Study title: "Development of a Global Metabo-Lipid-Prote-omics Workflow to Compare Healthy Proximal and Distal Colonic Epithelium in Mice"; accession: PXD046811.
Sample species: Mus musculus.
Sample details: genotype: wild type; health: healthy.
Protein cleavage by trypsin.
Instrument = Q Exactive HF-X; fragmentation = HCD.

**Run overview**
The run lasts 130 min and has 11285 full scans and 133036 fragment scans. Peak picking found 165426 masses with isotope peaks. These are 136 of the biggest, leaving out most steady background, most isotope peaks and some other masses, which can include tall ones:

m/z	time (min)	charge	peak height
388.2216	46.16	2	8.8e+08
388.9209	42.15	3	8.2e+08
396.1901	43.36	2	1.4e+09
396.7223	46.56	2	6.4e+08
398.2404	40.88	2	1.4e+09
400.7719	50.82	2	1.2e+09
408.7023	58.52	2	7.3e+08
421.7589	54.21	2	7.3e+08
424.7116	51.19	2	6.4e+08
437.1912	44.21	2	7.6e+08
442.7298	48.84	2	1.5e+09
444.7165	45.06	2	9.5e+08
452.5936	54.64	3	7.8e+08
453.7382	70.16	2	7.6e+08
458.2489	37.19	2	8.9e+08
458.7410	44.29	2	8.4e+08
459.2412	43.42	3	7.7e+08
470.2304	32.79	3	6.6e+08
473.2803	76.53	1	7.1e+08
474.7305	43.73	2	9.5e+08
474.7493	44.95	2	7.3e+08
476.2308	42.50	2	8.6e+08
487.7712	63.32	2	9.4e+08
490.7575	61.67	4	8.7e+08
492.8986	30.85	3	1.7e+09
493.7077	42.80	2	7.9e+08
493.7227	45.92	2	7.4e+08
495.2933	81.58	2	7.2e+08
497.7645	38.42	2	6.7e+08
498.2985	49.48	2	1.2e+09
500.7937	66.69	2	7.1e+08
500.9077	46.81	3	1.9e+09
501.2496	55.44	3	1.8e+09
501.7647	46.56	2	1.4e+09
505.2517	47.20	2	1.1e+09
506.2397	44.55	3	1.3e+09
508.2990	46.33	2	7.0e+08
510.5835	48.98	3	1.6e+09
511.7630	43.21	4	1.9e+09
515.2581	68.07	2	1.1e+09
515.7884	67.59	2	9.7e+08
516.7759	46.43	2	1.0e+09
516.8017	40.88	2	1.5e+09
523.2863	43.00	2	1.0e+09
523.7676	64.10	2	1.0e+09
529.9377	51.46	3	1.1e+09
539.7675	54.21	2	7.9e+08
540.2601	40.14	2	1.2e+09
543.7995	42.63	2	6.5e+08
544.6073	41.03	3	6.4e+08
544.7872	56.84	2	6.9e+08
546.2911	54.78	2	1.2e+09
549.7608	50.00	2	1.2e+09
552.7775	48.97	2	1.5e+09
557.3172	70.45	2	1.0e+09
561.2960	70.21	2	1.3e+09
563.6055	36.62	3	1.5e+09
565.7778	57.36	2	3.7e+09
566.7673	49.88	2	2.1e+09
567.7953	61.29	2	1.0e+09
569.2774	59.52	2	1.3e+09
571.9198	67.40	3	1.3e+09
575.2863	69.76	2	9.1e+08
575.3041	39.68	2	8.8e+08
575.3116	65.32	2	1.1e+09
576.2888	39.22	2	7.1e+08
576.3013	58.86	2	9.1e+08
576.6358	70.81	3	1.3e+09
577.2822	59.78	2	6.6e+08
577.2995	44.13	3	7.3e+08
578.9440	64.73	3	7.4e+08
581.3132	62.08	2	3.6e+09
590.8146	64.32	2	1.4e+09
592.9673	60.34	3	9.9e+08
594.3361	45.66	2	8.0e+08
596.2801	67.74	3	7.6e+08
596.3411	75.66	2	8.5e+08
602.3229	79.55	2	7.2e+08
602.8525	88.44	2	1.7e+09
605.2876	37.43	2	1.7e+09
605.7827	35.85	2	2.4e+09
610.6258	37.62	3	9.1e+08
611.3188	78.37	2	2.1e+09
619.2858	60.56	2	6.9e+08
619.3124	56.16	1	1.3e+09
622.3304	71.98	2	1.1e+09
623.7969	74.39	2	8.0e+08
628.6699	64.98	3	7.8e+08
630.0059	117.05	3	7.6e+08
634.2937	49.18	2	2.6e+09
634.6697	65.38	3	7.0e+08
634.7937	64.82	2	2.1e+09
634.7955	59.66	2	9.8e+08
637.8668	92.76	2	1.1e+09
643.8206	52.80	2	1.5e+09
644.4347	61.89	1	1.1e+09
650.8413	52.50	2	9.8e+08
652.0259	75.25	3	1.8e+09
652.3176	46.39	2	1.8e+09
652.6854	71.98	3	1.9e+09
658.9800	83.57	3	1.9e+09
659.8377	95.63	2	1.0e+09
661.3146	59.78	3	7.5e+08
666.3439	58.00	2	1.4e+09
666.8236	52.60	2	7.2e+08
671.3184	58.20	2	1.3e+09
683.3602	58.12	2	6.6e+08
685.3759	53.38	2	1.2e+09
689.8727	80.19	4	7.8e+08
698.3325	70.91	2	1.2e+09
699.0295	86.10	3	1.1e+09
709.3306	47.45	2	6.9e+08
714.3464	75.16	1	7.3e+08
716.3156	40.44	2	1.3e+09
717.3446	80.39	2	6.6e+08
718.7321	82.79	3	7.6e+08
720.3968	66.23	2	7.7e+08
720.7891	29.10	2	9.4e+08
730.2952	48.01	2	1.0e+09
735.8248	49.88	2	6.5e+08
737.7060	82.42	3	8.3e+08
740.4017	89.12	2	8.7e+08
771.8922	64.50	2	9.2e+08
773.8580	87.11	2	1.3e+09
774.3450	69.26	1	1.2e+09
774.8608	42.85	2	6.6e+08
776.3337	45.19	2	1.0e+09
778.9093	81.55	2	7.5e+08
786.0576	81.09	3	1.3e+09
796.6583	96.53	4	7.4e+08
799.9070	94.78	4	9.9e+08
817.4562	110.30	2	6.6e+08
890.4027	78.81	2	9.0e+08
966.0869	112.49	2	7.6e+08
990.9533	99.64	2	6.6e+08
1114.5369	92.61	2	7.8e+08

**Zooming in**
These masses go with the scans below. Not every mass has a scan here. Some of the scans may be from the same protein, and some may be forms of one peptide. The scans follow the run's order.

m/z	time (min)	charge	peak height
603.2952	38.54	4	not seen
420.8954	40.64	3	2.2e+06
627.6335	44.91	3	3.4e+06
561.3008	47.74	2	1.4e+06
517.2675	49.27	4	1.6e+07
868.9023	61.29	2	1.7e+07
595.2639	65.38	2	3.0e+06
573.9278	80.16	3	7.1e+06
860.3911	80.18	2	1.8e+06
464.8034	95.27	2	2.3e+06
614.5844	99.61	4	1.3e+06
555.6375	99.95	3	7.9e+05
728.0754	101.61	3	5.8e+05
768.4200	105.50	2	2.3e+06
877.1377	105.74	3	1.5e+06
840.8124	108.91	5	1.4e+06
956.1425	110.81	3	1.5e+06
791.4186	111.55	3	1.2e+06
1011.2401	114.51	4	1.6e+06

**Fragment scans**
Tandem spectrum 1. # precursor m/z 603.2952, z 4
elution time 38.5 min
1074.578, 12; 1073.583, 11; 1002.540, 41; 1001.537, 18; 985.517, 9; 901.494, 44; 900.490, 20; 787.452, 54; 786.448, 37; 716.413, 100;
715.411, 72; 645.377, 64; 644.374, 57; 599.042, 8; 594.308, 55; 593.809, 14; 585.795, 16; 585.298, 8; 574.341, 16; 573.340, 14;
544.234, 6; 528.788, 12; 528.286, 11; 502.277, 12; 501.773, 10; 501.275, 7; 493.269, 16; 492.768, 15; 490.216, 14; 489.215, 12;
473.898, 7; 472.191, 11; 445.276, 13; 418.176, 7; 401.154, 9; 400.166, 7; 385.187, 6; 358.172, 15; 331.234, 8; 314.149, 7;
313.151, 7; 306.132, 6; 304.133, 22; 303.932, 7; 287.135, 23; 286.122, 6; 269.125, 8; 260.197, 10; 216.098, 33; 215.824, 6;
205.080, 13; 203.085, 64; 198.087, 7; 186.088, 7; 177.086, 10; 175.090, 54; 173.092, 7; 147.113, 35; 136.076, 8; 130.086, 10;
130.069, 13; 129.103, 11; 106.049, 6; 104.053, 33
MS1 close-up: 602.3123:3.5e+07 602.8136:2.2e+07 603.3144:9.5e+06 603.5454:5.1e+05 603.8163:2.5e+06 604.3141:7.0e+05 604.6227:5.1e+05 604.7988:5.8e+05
Marked peaks: none made
Peptide: no reliable match

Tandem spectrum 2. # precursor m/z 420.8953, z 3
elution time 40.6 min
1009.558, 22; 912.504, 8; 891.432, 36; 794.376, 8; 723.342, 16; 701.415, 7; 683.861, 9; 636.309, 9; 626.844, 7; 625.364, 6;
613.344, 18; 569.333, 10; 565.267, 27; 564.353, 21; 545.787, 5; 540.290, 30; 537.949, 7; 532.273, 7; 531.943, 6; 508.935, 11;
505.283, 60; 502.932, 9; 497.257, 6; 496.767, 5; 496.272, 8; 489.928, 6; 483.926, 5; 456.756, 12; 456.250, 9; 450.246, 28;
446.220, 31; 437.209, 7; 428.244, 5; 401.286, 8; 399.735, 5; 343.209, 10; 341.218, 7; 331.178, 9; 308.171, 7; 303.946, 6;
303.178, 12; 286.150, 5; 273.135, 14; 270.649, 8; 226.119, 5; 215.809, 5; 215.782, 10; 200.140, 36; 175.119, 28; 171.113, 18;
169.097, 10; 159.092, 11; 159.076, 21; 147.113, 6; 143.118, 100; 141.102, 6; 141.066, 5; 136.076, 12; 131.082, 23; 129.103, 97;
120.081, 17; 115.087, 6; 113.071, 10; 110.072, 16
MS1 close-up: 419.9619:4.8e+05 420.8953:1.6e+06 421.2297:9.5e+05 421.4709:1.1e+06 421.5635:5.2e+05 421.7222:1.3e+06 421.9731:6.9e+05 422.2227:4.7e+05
Marked peaks: y1 +R 175.119, y2 +Q 303.178, y3 +F 450.246, y5 +AD 636.309, y6 +S 723.342, y7 +A 794.376, y8 +P 891.432, y8 2+ 446.220, y10 2+ +AK 545.787, b2 +GI 171.113, b7 625.364, y2-NH3 286.150, a2 143.118, F immonium 120.081
Peptide: GIAKPASADFQR (confident)
Protein: Immunoglobulin-binding protein 1 (Igbp1, Q61249)
Looks chimeric with: ASGTNDKPGGPHYILR (4+, m/z 421.47): b2 159.076, y3 401.286, y4 564.353, y5 701.415, y8 912.504, y9 1009.558

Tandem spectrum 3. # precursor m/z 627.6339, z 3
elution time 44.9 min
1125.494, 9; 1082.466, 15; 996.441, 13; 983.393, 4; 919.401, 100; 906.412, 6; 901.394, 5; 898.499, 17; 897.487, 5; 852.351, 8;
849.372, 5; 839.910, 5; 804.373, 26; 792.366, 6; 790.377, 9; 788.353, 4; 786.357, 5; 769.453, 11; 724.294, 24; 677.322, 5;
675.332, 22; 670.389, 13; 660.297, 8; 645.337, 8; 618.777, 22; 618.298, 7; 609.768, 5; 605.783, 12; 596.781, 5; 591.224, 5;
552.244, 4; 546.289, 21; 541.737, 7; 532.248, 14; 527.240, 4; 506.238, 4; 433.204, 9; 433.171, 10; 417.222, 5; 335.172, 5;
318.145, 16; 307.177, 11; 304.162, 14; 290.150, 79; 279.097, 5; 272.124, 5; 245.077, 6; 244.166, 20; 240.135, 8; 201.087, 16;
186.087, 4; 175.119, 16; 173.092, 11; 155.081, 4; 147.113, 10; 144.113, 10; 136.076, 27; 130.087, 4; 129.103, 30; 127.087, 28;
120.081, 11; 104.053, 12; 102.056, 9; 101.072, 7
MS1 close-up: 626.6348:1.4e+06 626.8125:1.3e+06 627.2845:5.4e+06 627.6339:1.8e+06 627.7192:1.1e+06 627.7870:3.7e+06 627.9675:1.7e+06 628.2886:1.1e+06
Marked peaks: y1 +R 175.119, y4 +EM(ox)T 552.244, y6 +GD 724.294, y7 +Q 852.351, y8 +M 983.393, b7 670.389, b8 +V 769.453, b9 +E 898.499, y6-CH4SO 660.297, y7-CH4SO 788.353, Q immonium 101.072, E immonium 102.056, M immonium 104.053
Peptide: KIQGGSVVEMQGDEM(ox)TR (fairly confident)
Protein: Isocitrate dehydrogenase [NADP] cytoplasmic (Idh1, O88844)
Looks chimeric with: EAFNM(ox)IDQNR (2+, m/z 627.28): b2 201.087, y3 417.222, y4 532.248, y6 792.366, y7 906.412

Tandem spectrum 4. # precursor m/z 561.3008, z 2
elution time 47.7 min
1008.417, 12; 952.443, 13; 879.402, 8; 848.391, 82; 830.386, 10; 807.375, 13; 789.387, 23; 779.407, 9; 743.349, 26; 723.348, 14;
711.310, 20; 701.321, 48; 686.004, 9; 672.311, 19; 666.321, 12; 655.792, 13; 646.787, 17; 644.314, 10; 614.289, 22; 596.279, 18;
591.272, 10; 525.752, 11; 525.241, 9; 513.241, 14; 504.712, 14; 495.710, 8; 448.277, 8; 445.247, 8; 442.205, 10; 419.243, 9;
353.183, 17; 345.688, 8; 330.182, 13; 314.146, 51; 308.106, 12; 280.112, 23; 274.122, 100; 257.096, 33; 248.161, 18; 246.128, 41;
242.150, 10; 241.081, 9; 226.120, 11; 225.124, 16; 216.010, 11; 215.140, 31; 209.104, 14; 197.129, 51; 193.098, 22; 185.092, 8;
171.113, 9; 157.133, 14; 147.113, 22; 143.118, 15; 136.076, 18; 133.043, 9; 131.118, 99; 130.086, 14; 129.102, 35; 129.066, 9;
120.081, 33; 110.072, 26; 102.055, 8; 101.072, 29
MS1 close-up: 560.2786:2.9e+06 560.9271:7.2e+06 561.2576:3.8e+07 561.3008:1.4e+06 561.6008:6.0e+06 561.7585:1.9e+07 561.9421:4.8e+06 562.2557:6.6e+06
Marked peaks: y5 666.321, y6 +L 779.407, b2 +LT 215.140, b2-H2O 197.129, Q immonium 101.072, E immonium 102.055, Y immonium 136.076
Peptide: LTQLYEQAR (tentative)
Protein: Fermitin family homolog 3 (Fermt3, Q8K1B8), if the peptide is right

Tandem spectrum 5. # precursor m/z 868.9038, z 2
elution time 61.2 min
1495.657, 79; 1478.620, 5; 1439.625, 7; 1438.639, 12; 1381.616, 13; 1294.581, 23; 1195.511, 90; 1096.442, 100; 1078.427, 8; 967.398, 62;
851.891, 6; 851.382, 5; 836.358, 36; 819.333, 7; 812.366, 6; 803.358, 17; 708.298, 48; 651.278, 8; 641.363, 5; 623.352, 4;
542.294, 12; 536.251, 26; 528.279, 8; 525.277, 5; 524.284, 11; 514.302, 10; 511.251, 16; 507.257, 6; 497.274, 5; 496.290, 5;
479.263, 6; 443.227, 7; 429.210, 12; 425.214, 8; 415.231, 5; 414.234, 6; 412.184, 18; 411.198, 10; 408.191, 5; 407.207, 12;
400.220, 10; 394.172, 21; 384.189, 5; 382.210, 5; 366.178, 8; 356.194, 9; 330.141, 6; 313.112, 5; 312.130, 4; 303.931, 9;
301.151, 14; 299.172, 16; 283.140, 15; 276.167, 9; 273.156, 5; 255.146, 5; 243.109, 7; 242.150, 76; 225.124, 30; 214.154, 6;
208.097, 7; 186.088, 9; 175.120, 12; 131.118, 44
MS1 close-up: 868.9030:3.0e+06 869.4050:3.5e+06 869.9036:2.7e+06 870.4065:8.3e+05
Marked peaks: y1 +R 175.120, y2 +T 276.167, y3 +M 407.207, y4 +E 536.251, y5 +D 651.278, y6 +G 708.298, y7 +Q 836.358, y8 +M 967.398, y9 +E 1096.442, y10 +V 1195.511, y11 +V 1294.581, y12 +S 1381.616, y13 +G 1438.639, y14 +G 1495.657, y15 2+ +Q 812.366, b2 +IQ 242.150, b3 +G 299.172, b4 +G 356.194, b5 +S 443.227, b6 +V 542.294, b7 +V 641.363, y7-NH3 819.333, y9-H2O 1078.427, y14-NH3 1478.620, y15-H2O 2+ 803.358, b2-NH3 225.124, b5-H2O 425.214, b6-H2O 524.284, b7-H2O 623.352, a2 214.154, a5 415.231, a6 514.302, int. QG 186.088, int. QGG 243.109, int. GGSV 301.151, int. QGGS 330.141
Peptide: IQGGSVVEMQGDEMTR (confident)
Protein: Isocitrate dehydrogenase [NADP] cytoplasmic (Idh1, O88844)

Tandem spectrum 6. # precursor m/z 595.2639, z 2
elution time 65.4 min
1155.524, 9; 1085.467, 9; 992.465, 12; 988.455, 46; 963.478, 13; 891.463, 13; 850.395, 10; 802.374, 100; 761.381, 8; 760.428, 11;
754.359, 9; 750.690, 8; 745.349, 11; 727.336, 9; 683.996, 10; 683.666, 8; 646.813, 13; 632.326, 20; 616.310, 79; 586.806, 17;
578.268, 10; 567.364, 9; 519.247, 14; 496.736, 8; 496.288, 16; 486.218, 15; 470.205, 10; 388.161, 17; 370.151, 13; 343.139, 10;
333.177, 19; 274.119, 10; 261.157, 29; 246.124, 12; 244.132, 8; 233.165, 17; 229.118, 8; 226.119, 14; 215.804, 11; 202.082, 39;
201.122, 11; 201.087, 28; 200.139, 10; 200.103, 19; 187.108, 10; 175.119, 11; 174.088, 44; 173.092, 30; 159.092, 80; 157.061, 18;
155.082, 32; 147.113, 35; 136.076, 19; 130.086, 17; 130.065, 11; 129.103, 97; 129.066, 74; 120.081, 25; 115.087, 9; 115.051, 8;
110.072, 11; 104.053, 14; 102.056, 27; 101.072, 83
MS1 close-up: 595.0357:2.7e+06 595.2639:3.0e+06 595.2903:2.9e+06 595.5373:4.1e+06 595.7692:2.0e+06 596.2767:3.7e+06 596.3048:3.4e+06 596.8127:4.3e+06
Marked peaks: y1 +K 147.113, y3 +GE 333.177, y5 +PW 616.310, y6 +E 745.349, y7 +G 802.374, y8 +W 988.455, b2 +NS 202.082, b3 +W 388.161, y1-H2O 129.103, y1-NH3 130.086, y6-H2O 727.336, y8-NH3 2+ 486.218, b3-H2O 370.151, a2 174.088, int. WGEP 470.205, E immonium 102.056, W immonium 159.092
Peptide: NSWGEPWGEK (fairly confident)
Protein: Cathepsin Z (Ctsz, Q9WUU7)

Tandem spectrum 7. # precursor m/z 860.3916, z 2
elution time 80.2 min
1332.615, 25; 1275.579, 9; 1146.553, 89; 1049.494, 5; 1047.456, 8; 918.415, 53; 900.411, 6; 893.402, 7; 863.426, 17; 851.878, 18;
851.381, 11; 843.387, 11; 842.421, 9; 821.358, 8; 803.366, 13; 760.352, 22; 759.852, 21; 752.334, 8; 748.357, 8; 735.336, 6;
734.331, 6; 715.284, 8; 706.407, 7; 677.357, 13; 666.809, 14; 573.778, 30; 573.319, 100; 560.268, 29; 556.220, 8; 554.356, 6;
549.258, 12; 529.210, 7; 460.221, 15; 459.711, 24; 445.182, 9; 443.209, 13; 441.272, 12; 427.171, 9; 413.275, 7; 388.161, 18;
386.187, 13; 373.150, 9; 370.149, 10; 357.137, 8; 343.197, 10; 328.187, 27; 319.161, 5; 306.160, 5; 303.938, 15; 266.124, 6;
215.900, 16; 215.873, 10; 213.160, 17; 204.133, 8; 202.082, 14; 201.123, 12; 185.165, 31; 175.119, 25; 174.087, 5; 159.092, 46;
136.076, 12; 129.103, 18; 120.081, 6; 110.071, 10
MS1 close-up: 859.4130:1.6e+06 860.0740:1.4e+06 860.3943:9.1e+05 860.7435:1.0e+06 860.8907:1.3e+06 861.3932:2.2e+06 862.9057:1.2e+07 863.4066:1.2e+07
Compared with scan 6, the neutral mass is about 530.26 Da heavier. Shared peaks include scan 6's b2 and b3. Moved by the same mass: that scan's y1 to 677.357 (y5 here), y3 to 863.426 (y7 here), y5 to 1146.553 (y9 here), y6 to 1275.579 (y10 here), y7 to 1332.615 (y11 here).
Marked peaks: y1 +R 175.119, y2 +M 306.160, y4 +GW 549.258, y5 +K 677.357, y7 +GE 863.426, y8 +W 1049.494, y9 +P 1146.553, y9 2+ 573.778, y10 +E 1275.579, y11 +G 1332.615, y11 2+ 666.809, y12 2+ +W 759.852, y13 2+ +S 803.366, b2 +NS 202.082, b3 +W 388.161, b4 +G 445.182, b3-H2O 370.149, b4-H2O 427.171, b5-H2O 556.220, a2 174.087, prec-H2O 2+ 851.381, prec-NH3 2+ 851.878, int. WGE 373.150, W immonium 159.092, y12 2+ 13C 760.352
Peptide: NSWGEPWGEKGWMR (confident)
Protein: Cathepsin Z (Ctsz, Q9WUU7)

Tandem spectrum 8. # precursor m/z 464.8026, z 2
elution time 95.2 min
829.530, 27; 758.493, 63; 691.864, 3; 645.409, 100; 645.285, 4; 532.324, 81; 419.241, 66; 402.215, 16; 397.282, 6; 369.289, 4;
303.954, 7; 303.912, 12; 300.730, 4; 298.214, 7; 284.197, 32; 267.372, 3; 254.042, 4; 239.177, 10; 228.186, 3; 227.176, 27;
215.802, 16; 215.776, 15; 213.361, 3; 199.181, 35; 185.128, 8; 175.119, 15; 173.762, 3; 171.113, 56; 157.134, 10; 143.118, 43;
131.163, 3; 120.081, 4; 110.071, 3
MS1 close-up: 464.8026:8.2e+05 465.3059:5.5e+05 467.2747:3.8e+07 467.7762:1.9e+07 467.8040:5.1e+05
Marked peaks: y1 +R 175.119, y3 +PF 419.241, y4 +I 532.324, y5 +I 645.409, y6 +I 758.493, y7 +A 829.530, b2 +VA 171.113, b3 +I 284.197, b4 +I 397.282, y3-NH3 402.215, a2 143.118, a4 369.289, int. AI-CO 157.134, int. AI 185.128, int. II-CO 199.181, int. II 227.176, int. AII 298.214, F immonium 120.081
Peptide: VAIIIPFR (fairly confident)
Protein: Beta-1,4-galactosyltransferase 1 (B4galt1, P15535) (or a close relative)

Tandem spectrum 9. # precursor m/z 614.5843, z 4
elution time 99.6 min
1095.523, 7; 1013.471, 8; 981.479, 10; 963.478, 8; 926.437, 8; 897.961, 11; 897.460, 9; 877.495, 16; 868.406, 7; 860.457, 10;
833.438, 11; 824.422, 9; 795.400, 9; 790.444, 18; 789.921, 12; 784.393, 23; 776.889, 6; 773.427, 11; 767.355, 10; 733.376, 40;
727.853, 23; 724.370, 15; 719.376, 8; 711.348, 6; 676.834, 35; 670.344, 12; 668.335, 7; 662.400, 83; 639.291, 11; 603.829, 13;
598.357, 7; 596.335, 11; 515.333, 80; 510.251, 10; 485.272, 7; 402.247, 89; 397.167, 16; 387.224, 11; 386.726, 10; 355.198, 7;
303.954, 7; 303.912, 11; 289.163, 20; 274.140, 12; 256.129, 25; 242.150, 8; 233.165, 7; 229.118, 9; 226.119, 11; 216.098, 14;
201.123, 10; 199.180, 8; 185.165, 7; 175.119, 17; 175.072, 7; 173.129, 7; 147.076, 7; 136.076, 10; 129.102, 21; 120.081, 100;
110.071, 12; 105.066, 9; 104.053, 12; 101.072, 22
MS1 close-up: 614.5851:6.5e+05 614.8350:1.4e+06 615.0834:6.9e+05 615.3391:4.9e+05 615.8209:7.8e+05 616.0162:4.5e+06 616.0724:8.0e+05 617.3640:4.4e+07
Marked peaks: y1 +R 175.119, y2 +N 289.163, y3 +L 402.247, y4 +L 515.333, y5 +F 662.400, y6 +Q 790.444, y7 +S 877.495, b3 +MQH 397.167, b4 +L 510.251, b5 +E 639.291, b6 +Q 767.355, b7 +T 868.406, b8 +L 981.479, b9 +N 1095.523, b11 2+ +KE 676.834, b12 2+ +L 733.376, b13 2+ +I 789.921, b14 2+ +S 833.438, b15 2+ +Q 897.460, y6-NH3 773.427, y6-NH3 2+ 387.224, y7-NH3 860.457, b8-H2O 963.478, b11-NH3 2+ 668.335, b12-H2O 2+ 724.370, b14-H2O 2+ 824.422, int. IS-CO 173.129, int. IS 201.123, int. SQ 216.098, int. LNKE 485.272, Q immonium 101.072, M immonium 104.053, H immonium 110.071, F immonium 120.081, b15 2+ 13C 897.961
Peptide: MQHLEQTLNKELISQFLLNR (confident)
Protein: Alpha-1-antitrypsin 1-4 (Serpina1d, Q00897)

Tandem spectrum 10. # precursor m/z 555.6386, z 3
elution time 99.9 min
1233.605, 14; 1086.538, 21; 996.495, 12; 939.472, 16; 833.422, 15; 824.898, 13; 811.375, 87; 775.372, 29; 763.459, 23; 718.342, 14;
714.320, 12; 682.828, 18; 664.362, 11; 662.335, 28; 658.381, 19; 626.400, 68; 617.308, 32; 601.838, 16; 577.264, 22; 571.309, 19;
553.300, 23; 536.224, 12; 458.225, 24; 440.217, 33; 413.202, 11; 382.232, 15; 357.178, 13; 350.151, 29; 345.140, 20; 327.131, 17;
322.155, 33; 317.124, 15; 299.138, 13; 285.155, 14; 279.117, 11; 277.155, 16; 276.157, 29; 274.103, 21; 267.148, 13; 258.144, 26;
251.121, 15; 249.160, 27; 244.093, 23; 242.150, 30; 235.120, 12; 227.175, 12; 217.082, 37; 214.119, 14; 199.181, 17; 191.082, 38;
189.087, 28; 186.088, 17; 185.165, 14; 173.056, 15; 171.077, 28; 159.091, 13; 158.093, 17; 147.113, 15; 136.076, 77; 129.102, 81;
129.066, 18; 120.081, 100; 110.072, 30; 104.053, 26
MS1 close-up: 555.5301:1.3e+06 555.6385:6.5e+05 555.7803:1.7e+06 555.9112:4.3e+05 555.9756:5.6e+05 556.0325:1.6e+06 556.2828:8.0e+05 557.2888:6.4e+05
Marked peaks: y5 626.400, y6 +H 763.459, y6 2+ 382.232, y9 2+ +YYL 601.838, y10 2+ +L 658.381, b2 +YW 350.151, y1-NH3 158.093, a2 322.155, int. LYY 440.217, int. LYYL 553.300, H immonium 110.072, Y immonium 136.076, W immonium 159.091
Peptide: YWLYYLHPILQR (fairly confident)
Protein: Beta-1,4-galactosyltransferase 1 (B4galt1, P15535)
Looks chimeric with: TDGALLVNAMFFKPHWDEK (4+, m/z 555.53): y1 147.113, b2 217.082, b3 274.103, y2 276.157, b4 345.140, b5 458.225, b6 571.309, y4 577.264, y5 714.320, y6 811.375, y7 939.472, y8 1086.538, y9 1233.605

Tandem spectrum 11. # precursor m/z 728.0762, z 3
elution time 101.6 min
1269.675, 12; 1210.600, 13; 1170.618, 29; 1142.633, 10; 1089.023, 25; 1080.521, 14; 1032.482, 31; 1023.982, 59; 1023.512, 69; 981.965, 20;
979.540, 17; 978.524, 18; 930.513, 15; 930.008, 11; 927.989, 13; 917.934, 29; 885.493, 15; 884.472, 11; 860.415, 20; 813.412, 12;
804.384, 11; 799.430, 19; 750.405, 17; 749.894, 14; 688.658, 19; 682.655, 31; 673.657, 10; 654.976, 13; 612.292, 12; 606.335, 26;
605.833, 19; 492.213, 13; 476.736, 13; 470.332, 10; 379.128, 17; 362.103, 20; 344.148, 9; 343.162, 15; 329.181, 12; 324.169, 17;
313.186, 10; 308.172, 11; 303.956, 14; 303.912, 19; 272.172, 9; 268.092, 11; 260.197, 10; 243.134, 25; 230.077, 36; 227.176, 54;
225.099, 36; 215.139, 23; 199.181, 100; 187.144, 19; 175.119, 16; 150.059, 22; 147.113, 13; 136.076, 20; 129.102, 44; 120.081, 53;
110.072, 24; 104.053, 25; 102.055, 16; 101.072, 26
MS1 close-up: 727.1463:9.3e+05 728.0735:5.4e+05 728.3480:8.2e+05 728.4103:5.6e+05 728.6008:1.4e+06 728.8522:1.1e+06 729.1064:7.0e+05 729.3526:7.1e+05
Marked peaks: y1 +K 147.113, y2 +L 260.197, y7 813.412, y10 +FPL 1170.618, y11 +V 1269.675, y13 2+ +TQ 749.894, y14 2+ +V 799.430, y16 2+ +GI 884.472, y17 2+ +S 927.989, y18 2+ +T 978.524, b2 +LL 227.176, y1-H2O 129.102, b11-NH3 1142.633, a2 199.181, int. VTQ 329.181, Q immonium 101.072, E immonium 102.055, H immonium 110.072, F immonium 120.081
Peptide: LLTSGIVTQVFPLHDTEALK (confident)
Protein: Anoctamin-10 (Ano10, Q8BH79)

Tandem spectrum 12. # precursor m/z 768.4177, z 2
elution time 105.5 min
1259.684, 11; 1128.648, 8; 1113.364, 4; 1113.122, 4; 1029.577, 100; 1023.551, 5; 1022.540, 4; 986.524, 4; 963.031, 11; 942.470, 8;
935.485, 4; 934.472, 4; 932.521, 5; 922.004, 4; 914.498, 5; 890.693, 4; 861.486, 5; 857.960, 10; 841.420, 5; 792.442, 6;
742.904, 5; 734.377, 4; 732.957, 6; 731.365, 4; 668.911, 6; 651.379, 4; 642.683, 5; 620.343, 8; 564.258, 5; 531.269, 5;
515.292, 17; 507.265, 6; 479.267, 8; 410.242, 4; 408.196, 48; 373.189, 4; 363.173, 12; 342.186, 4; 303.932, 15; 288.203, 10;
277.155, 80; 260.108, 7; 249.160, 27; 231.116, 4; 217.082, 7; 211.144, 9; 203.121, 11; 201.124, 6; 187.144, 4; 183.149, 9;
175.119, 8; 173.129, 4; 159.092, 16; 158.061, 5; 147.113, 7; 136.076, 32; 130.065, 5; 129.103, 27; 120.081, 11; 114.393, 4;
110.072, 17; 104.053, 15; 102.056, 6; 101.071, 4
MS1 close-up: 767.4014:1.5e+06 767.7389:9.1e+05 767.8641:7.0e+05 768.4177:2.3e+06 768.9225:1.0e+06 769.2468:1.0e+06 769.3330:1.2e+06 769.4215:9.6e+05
Marked peaks: y1 +K 147.113, y6 620.343, y8 +LQ 861.486, y9 +A 932.521, y10 +P 1029.577, y10 2+ 515.292, y11 +V 1128.648, y12 +M 1259.684, b2 +YL 277.155, b3 +M 408.196, b4 +V 507.265, y1-H2O 129.103, a2 249.160, a4 479.267, int. MV-CO 203.121, int. MV 231.116, int. PALQ 410.242, Q immonium 101.071, M immonium 104.053, Y immonium 136.076
Peptide: YLMVPALQGALTMK (confident)
Protein: Immunoglobulin-binding protein 1 (Igbp1, Q61249)

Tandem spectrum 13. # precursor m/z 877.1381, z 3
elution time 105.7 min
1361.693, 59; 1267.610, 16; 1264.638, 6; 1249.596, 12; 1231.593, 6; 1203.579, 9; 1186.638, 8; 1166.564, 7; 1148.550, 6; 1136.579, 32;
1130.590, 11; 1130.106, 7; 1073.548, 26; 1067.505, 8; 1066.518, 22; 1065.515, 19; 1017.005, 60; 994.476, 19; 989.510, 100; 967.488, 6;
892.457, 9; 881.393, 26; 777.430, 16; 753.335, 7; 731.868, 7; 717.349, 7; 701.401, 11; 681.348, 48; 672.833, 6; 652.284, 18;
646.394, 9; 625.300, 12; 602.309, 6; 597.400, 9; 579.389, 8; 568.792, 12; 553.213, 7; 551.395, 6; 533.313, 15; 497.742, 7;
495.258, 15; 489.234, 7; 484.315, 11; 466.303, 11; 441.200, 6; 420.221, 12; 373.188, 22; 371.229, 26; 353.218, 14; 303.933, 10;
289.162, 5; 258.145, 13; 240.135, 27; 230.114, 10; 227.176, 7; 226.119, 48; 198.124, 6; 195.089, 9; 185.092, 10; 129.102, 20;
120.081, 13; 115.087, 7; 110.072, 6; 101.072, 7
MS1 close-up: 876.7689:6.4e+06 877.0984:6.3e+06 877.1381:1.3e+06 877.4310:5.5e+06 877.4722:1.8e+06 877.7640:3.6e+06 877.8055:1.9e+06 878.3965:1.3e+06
Marked peaks: y2 +NR 289.162, y6 701.401, y9 +SYD 1066.518, y10 +H 1203.579, y17 2+ 1017.005, y18 2+ +L 1073.548, y20 2+ +LI 1186.638, b2 +EK 258.145, b3 +L 371.229, b4 +I 484.315, b5 +L 597.400, b2-H2O 240.135, b3-H2O 353.218, b4-H2O 466.303, b5-H2O 579.389, int. PYVE 489.234, int. PYVELD 717.349, H immonium 110.072
Peptide: EKLILPYVELDLHSYDLGIENR (fairly confident)
Protein: Isocitrate dehydrogenase [NADP] cytoplasmic (Idh1, O88844)

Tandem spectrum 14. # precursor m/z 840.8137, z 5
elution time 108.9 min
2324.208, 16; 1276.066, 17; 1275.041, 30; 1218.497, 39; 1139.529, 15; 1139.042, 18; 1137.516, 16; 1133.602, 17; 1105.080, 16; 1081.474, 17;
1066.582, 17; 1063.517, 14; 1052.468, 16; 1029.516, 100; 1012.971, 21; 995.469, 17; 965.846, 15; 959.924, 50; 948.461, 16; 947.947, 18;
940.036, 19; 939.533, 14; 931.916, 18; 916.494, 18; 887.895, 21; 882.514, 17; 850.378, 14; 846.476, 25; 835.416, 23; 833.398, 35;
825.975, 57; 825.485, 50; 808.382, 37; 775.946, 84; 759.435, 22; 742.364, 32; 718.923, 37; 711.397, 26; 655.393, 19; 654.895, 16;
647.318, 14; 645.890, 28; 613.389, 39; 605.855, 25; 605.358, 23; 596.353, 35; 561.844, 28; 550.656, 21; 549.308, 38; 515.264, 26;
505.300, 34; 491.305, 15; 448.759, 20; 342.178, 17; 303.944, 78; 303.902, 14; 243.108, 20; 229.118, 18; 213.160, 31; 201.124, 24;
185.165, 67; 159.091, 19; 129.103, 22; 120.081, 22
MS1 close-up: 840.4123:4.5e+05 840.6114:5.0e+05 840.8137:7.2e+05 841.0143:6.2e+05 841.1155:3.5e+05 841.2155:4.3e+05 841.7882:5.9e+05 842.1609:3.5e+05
Marked peaks: y5 647.318, y6 +W 833.398, y8 +PV 1029.516, y8 2+ 515.264, y15 2+ 887.895, y17 2+ +GS 959.924, y19 2+ +NA 1052.468, y22 2+ +DC(cam)G 1218.497, y23 2+ +I 1275.041, y23 3+ 850.378, b8 2+ 448.759, b9 2+ +L 505.300, b10 2+ +L 561.844, b11 2+ +S 605.358, b12 2+ +V 654.895, b13 2+ +Q 718.923, b14 2+ +N 775.946, b15 2+ +V 825.485, b15 3+ 550.656, b17 2+ +ID 939.533, b20 2+ +C(cam)GN 1105.080, y1-H2O 129.103, b11-H2O 2+ 596.353, b12-H2O 2+ 645.890, int. VI-CO 185.165, int. SI 201.124, int. VI 213.160, int. ID 229.118, int. QN 243.108, int. VQN 342.178, W immonium 159.091, b11 2+ 13C 605.855, b12 2+ 13C 655.393, b17 2+ 13C 940.036
Peptide: RKGAWPSILLSVQNVIDC(cam)GNAGSC(cam)EGGNDLPVWEYAHK via the M+2 peak (fairly confident)
Protein: Cathepsin Z (Ctsz, Q9WUU7)

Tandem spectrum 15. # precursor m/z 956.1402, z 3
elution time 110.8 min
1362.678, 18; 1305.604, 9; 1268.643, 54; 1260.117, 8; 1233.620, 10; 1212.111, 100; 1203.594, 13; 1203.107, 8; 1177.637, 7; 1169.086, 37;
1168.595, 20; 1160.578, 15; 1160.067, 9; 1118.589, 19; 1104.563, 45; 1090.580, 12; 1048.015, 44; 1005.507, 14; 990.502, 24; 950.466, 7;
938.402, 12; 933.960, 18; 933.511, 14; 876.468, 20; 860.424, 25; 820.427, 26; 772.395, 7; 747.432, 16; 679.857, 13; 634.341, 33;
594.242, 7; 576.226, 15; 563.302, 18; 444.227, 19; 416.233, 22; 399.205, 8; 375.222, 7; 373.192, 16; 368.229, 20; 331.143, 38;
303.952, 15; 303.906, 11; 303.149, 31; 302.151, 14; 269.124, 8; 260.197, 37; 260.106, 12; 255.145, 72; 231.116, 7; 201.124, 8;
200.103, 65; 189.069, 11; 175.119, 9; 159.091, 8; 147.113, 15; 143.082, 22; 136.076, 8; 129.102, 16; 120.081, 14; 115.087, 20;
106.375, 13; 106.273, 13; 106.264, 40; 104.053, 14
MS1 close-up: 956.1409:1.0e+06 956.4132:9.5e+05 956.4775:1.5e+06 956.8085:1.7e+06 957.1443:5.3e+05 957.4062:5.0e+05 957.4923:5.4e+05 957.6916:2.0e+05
Marked peaks: y1 +K 147.113, y2 +L 260.197, y3 +D 375.222, y5 +ST 563.302, y6 +A 634.341, y7 +I 747.432, y8 +E 876.468, y9 +E 1005.507, y10 +L 1118.589, y11 +D 1233.620, y12 +E 1362.678, y15 2+ +SRN 860.424, y16 2+ +F 933.960, y17 2+ +L 990.502, y18 2+ +D 1048.015, y19 2+ +L 1104.563, y20 2+ +Q 1168.595, y21 2+ +S 1212.111, y22 2+ +L 1268.643, b2 +AA 143.082, b3 +G 200.103, b4 +M 331.143, b5 +L 444.227, b8 +SQL 772.395, y1-H2O 129.102, y20-NH3 2+ 1160.067, y21-H2O 2+ 1203.107, y21-NH3 2+ 1203.594, y22-NH3 2+ 1260.117, a2 115.087, a4 303.149, a5 416.233, prec-NH3 3+ 950.466, int. GM 189.069, int. LS 201.124, int. AGM 260.106, int. GML 302.151, int. AGML 373.192, M immonium 104.053, F immonium 120.081, y20-NH3 2+ 13C 1160.578
Peptide: AAGMLSQLDLFSRNEDLEEIASTDLK (confident)
Protein: Immunoglobulin-binding protein 1 (Igbp1, Q61249)

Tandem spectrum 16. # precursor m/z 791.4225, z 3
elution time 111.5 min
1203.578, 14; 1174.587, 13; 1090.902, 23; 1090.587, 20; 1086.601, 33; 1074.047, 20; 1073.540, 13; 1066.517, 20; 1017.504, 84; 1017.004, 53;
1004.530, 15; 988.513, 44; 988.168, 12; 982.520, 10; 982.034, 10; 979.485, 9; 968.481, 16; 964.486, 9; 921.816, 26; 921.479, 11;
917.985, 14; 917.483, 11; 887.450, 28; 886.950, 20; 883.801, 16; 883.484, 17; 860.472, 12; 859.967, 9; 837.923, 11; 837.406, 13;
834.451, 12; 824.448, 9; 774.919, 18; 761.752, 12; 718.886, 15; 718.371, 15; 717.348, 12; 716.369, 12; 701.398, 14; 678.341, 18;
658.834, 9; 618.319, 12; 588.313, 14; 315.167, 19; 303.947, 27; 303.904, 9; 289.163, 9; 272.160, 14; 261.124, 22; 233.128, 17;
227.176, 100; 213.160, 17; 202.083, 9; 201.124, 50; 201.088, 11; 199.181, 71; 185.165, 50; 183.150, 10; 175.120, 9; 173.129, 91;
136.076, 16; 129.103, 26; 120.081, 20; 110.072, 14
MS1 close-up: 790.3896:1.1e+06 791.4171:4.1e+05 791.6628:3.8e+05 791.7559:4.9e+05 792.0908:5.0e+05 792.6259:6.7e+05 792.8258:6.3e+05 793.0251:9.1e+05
Compared with scan 13, this peptide measures about 257.15 Da lighter. Shared peaks include that scan's y2, y6, y9, y10, y17 2+ and y18 2+.
Marked peaks: y1 +R 175.120, y2 +N 289.163, y5 +GIE 588.313, y6 +L 701.398, y8 +YD 979.485, y9 +S 1066.517, y10 +H 1203.578, y11 2+ +L 658.834, y14 2+ +ELD 837.406, y15 2+ +V 886.950, y16 2+ +Y 968.481, y17 2+ +P 1017.004, y17 3+ 678.341, y18 2+ +L 1073.540, b2 +LI 227.176, b16 2+ 921.479, a2 199.181, int. PYVELD 717.348, H immonium 110.072, Y immonium 136.076, y15 2+ 13C 887.450, y17 2+ 13C 1017.504, y18 2+ 13C 1074.047
Peptide: LILPYVELDLHSYDLGIENR (confident)
Protein: Isocitrate dehydrogenase [NADP] cytoplasmic (Idh1, O88844)

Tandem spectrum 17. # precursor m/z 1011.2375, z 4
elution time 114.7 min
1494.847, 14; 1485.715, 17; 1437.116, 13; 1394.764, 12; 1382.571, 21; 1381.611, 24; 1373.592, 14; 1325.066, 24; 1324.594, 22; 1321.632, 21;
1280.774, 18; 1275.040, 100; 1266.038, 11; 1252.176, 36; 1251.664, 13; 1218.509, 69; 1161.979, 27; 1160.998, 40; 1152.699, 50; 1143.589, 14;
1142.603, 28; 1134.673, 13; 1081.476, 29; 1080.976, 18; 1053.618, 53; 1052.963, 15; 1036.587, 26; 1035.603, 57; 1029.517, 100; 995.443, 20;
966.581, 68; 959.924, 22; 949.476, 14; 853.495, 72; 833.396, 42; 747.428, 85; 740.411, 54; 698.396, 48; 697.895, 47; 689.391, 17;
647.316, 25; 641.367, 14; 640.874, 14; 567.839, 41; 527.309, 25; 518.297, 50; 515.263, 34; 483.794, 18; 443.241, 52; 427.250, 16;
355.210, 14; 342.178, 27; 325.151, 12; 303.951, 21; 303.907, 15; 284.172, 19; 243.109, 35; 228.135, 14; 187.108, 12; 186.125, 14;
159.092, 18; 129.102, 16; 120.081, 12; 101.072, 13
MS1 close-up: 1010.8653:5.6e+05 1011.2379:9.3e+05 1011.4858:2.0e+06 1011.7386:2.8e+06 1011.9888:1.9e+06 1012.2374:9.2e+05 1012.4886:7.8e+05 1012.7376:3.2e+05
Marked peaks: y2 +HK 284.172, y3 +A 355.210, y5 +EY 647.316, y6 +W 833.396, y8 +PV 1029.517, y8 2+ 515.263, y9 +L 1142.603, y13 1485.715, y17 2+ 959.924, y18 2+ +A 995.443, y20 2+ +GN 1080.976, y21 2+ +C(cam) 1160.998, y22 2+ +D 1218.509, y23 2+ +I 1275.040, y24 2+ +V 1324.594, y25 2+ +N 1381.611, b2 +KG 186.125, b4 +AW 443.241, b7 +PSI 740.411, b8 +L 853.495, b8 2+ 427.250, b9 +L 966.581, b9 2+ 483.794, b10 +S 1053.618, b10 2+ 527.309, b12 2+ +VQ 640.874, b13 2+ +N 697.895, b14 2+ +V 747.428, y1-H2O 129.102, y23-H2O 2+ 1266.038, y26-NH3 2+ 1437.116, b10-H2O 1035.603, b10-NH3 1036.587, b11-H2O 1134.673, b11-H2O 2+ 567.839, int. SV 187.108, int. VQ 228.135, int. QN 243.109, int. VQN 342.178, Q immonium 101.072, W immonium 159.092, b13 2+ 13C 698.396, y20 2+ 13C 1081.476
Peptide: KGAWPSILLSVQNVIDC(cam)GNAGSC(cam)EGGNDLPVWEYAHK (confident)
Protein: Cathepsin Z (Ctsz, Q9WUU7)

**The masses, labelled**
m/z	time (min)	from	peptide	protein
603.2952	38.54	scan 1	unassigned	-
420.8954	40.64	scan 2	GIAKPASADFQR	Igbp1
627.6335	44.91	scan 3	KIQGGSVVEMQGDEM(ox)TR	Idh1
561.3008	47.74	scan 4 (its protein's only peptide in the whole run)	LTQLYEQAR (only a guess)	Fermt3, if the peptide is right (rests on one peptide)
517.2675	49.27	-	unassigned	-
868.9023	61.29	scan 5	IQGGSVVEMQGDEMTR	Idh1
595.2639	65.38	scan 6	NSWGEPWGEK	Ctsz
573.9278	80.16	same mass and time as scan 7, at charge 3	NSWGEPWGEKGWMR	Ctsz
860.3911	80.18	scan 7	NSWGEPWGEKGWMR	Ctsz
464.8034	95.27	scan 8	VAIIIPFR	B4galt1 (or a close relative)
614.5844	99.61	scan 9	MQHLEQTLNKELISQFLLNR	Serpina1d
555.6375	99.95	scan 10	YWLYYLHPILQR	B4galt1
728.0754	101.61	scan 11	LLTSGIVTQVFPLHDTEALK	Ano10
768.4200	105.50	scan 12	YLMVPALQGALTMK	Igbp1
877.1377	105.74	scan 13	EKLILPYVELDLHSYDLGIENR	Idh1
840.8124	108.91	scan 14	RKGAWPSILLSVQNVIDC(cam)GNAGSC(cam)EGGNDLPVWEYAHK via the M+2 peak	Ctsz
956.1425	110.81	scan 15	AAGMLSQLDLFSRNEDLEEIASTDLK	Igbp1
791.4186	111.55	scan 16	LILPYVELDLHSYDLGIENR	Idh1
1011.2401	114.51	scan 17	KGAWPSILLSVQNVIDC(cam)GNAGSC(cam)EGGNDLPVWEYAHK	Ctsz

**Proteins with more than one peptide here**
- Scans 2, 12 and 15: 3 peptides of Immunoglobulin-binding protein 1 (Igbp1, Q61249). These scans cover residues 53-92 and 285-296 of its 340 residues.
- Scans 3, 5, 13 and 16: 4 peptides of Isocitrate dehydrogenase [NADP] cytoplasmic (Idh1, O88844). These scans cover residues 4-20 and 28-49 of its 414 residues.
- Scans 6, 7, 14 and 17: 4 peptides of Cathepsin Z (Ctsz, Q9WUU7). These scans cover residues 111-148 and 264-277 of its 306 residues.
- Scans 8 and 10: 2 peptides of Beta-1,4-galactosyltransferase 1 (B4galt1, P15535). These scans cover residues 179-186 and 194-205 of its 399 residues. 1 of the peptides could also come from a close relative.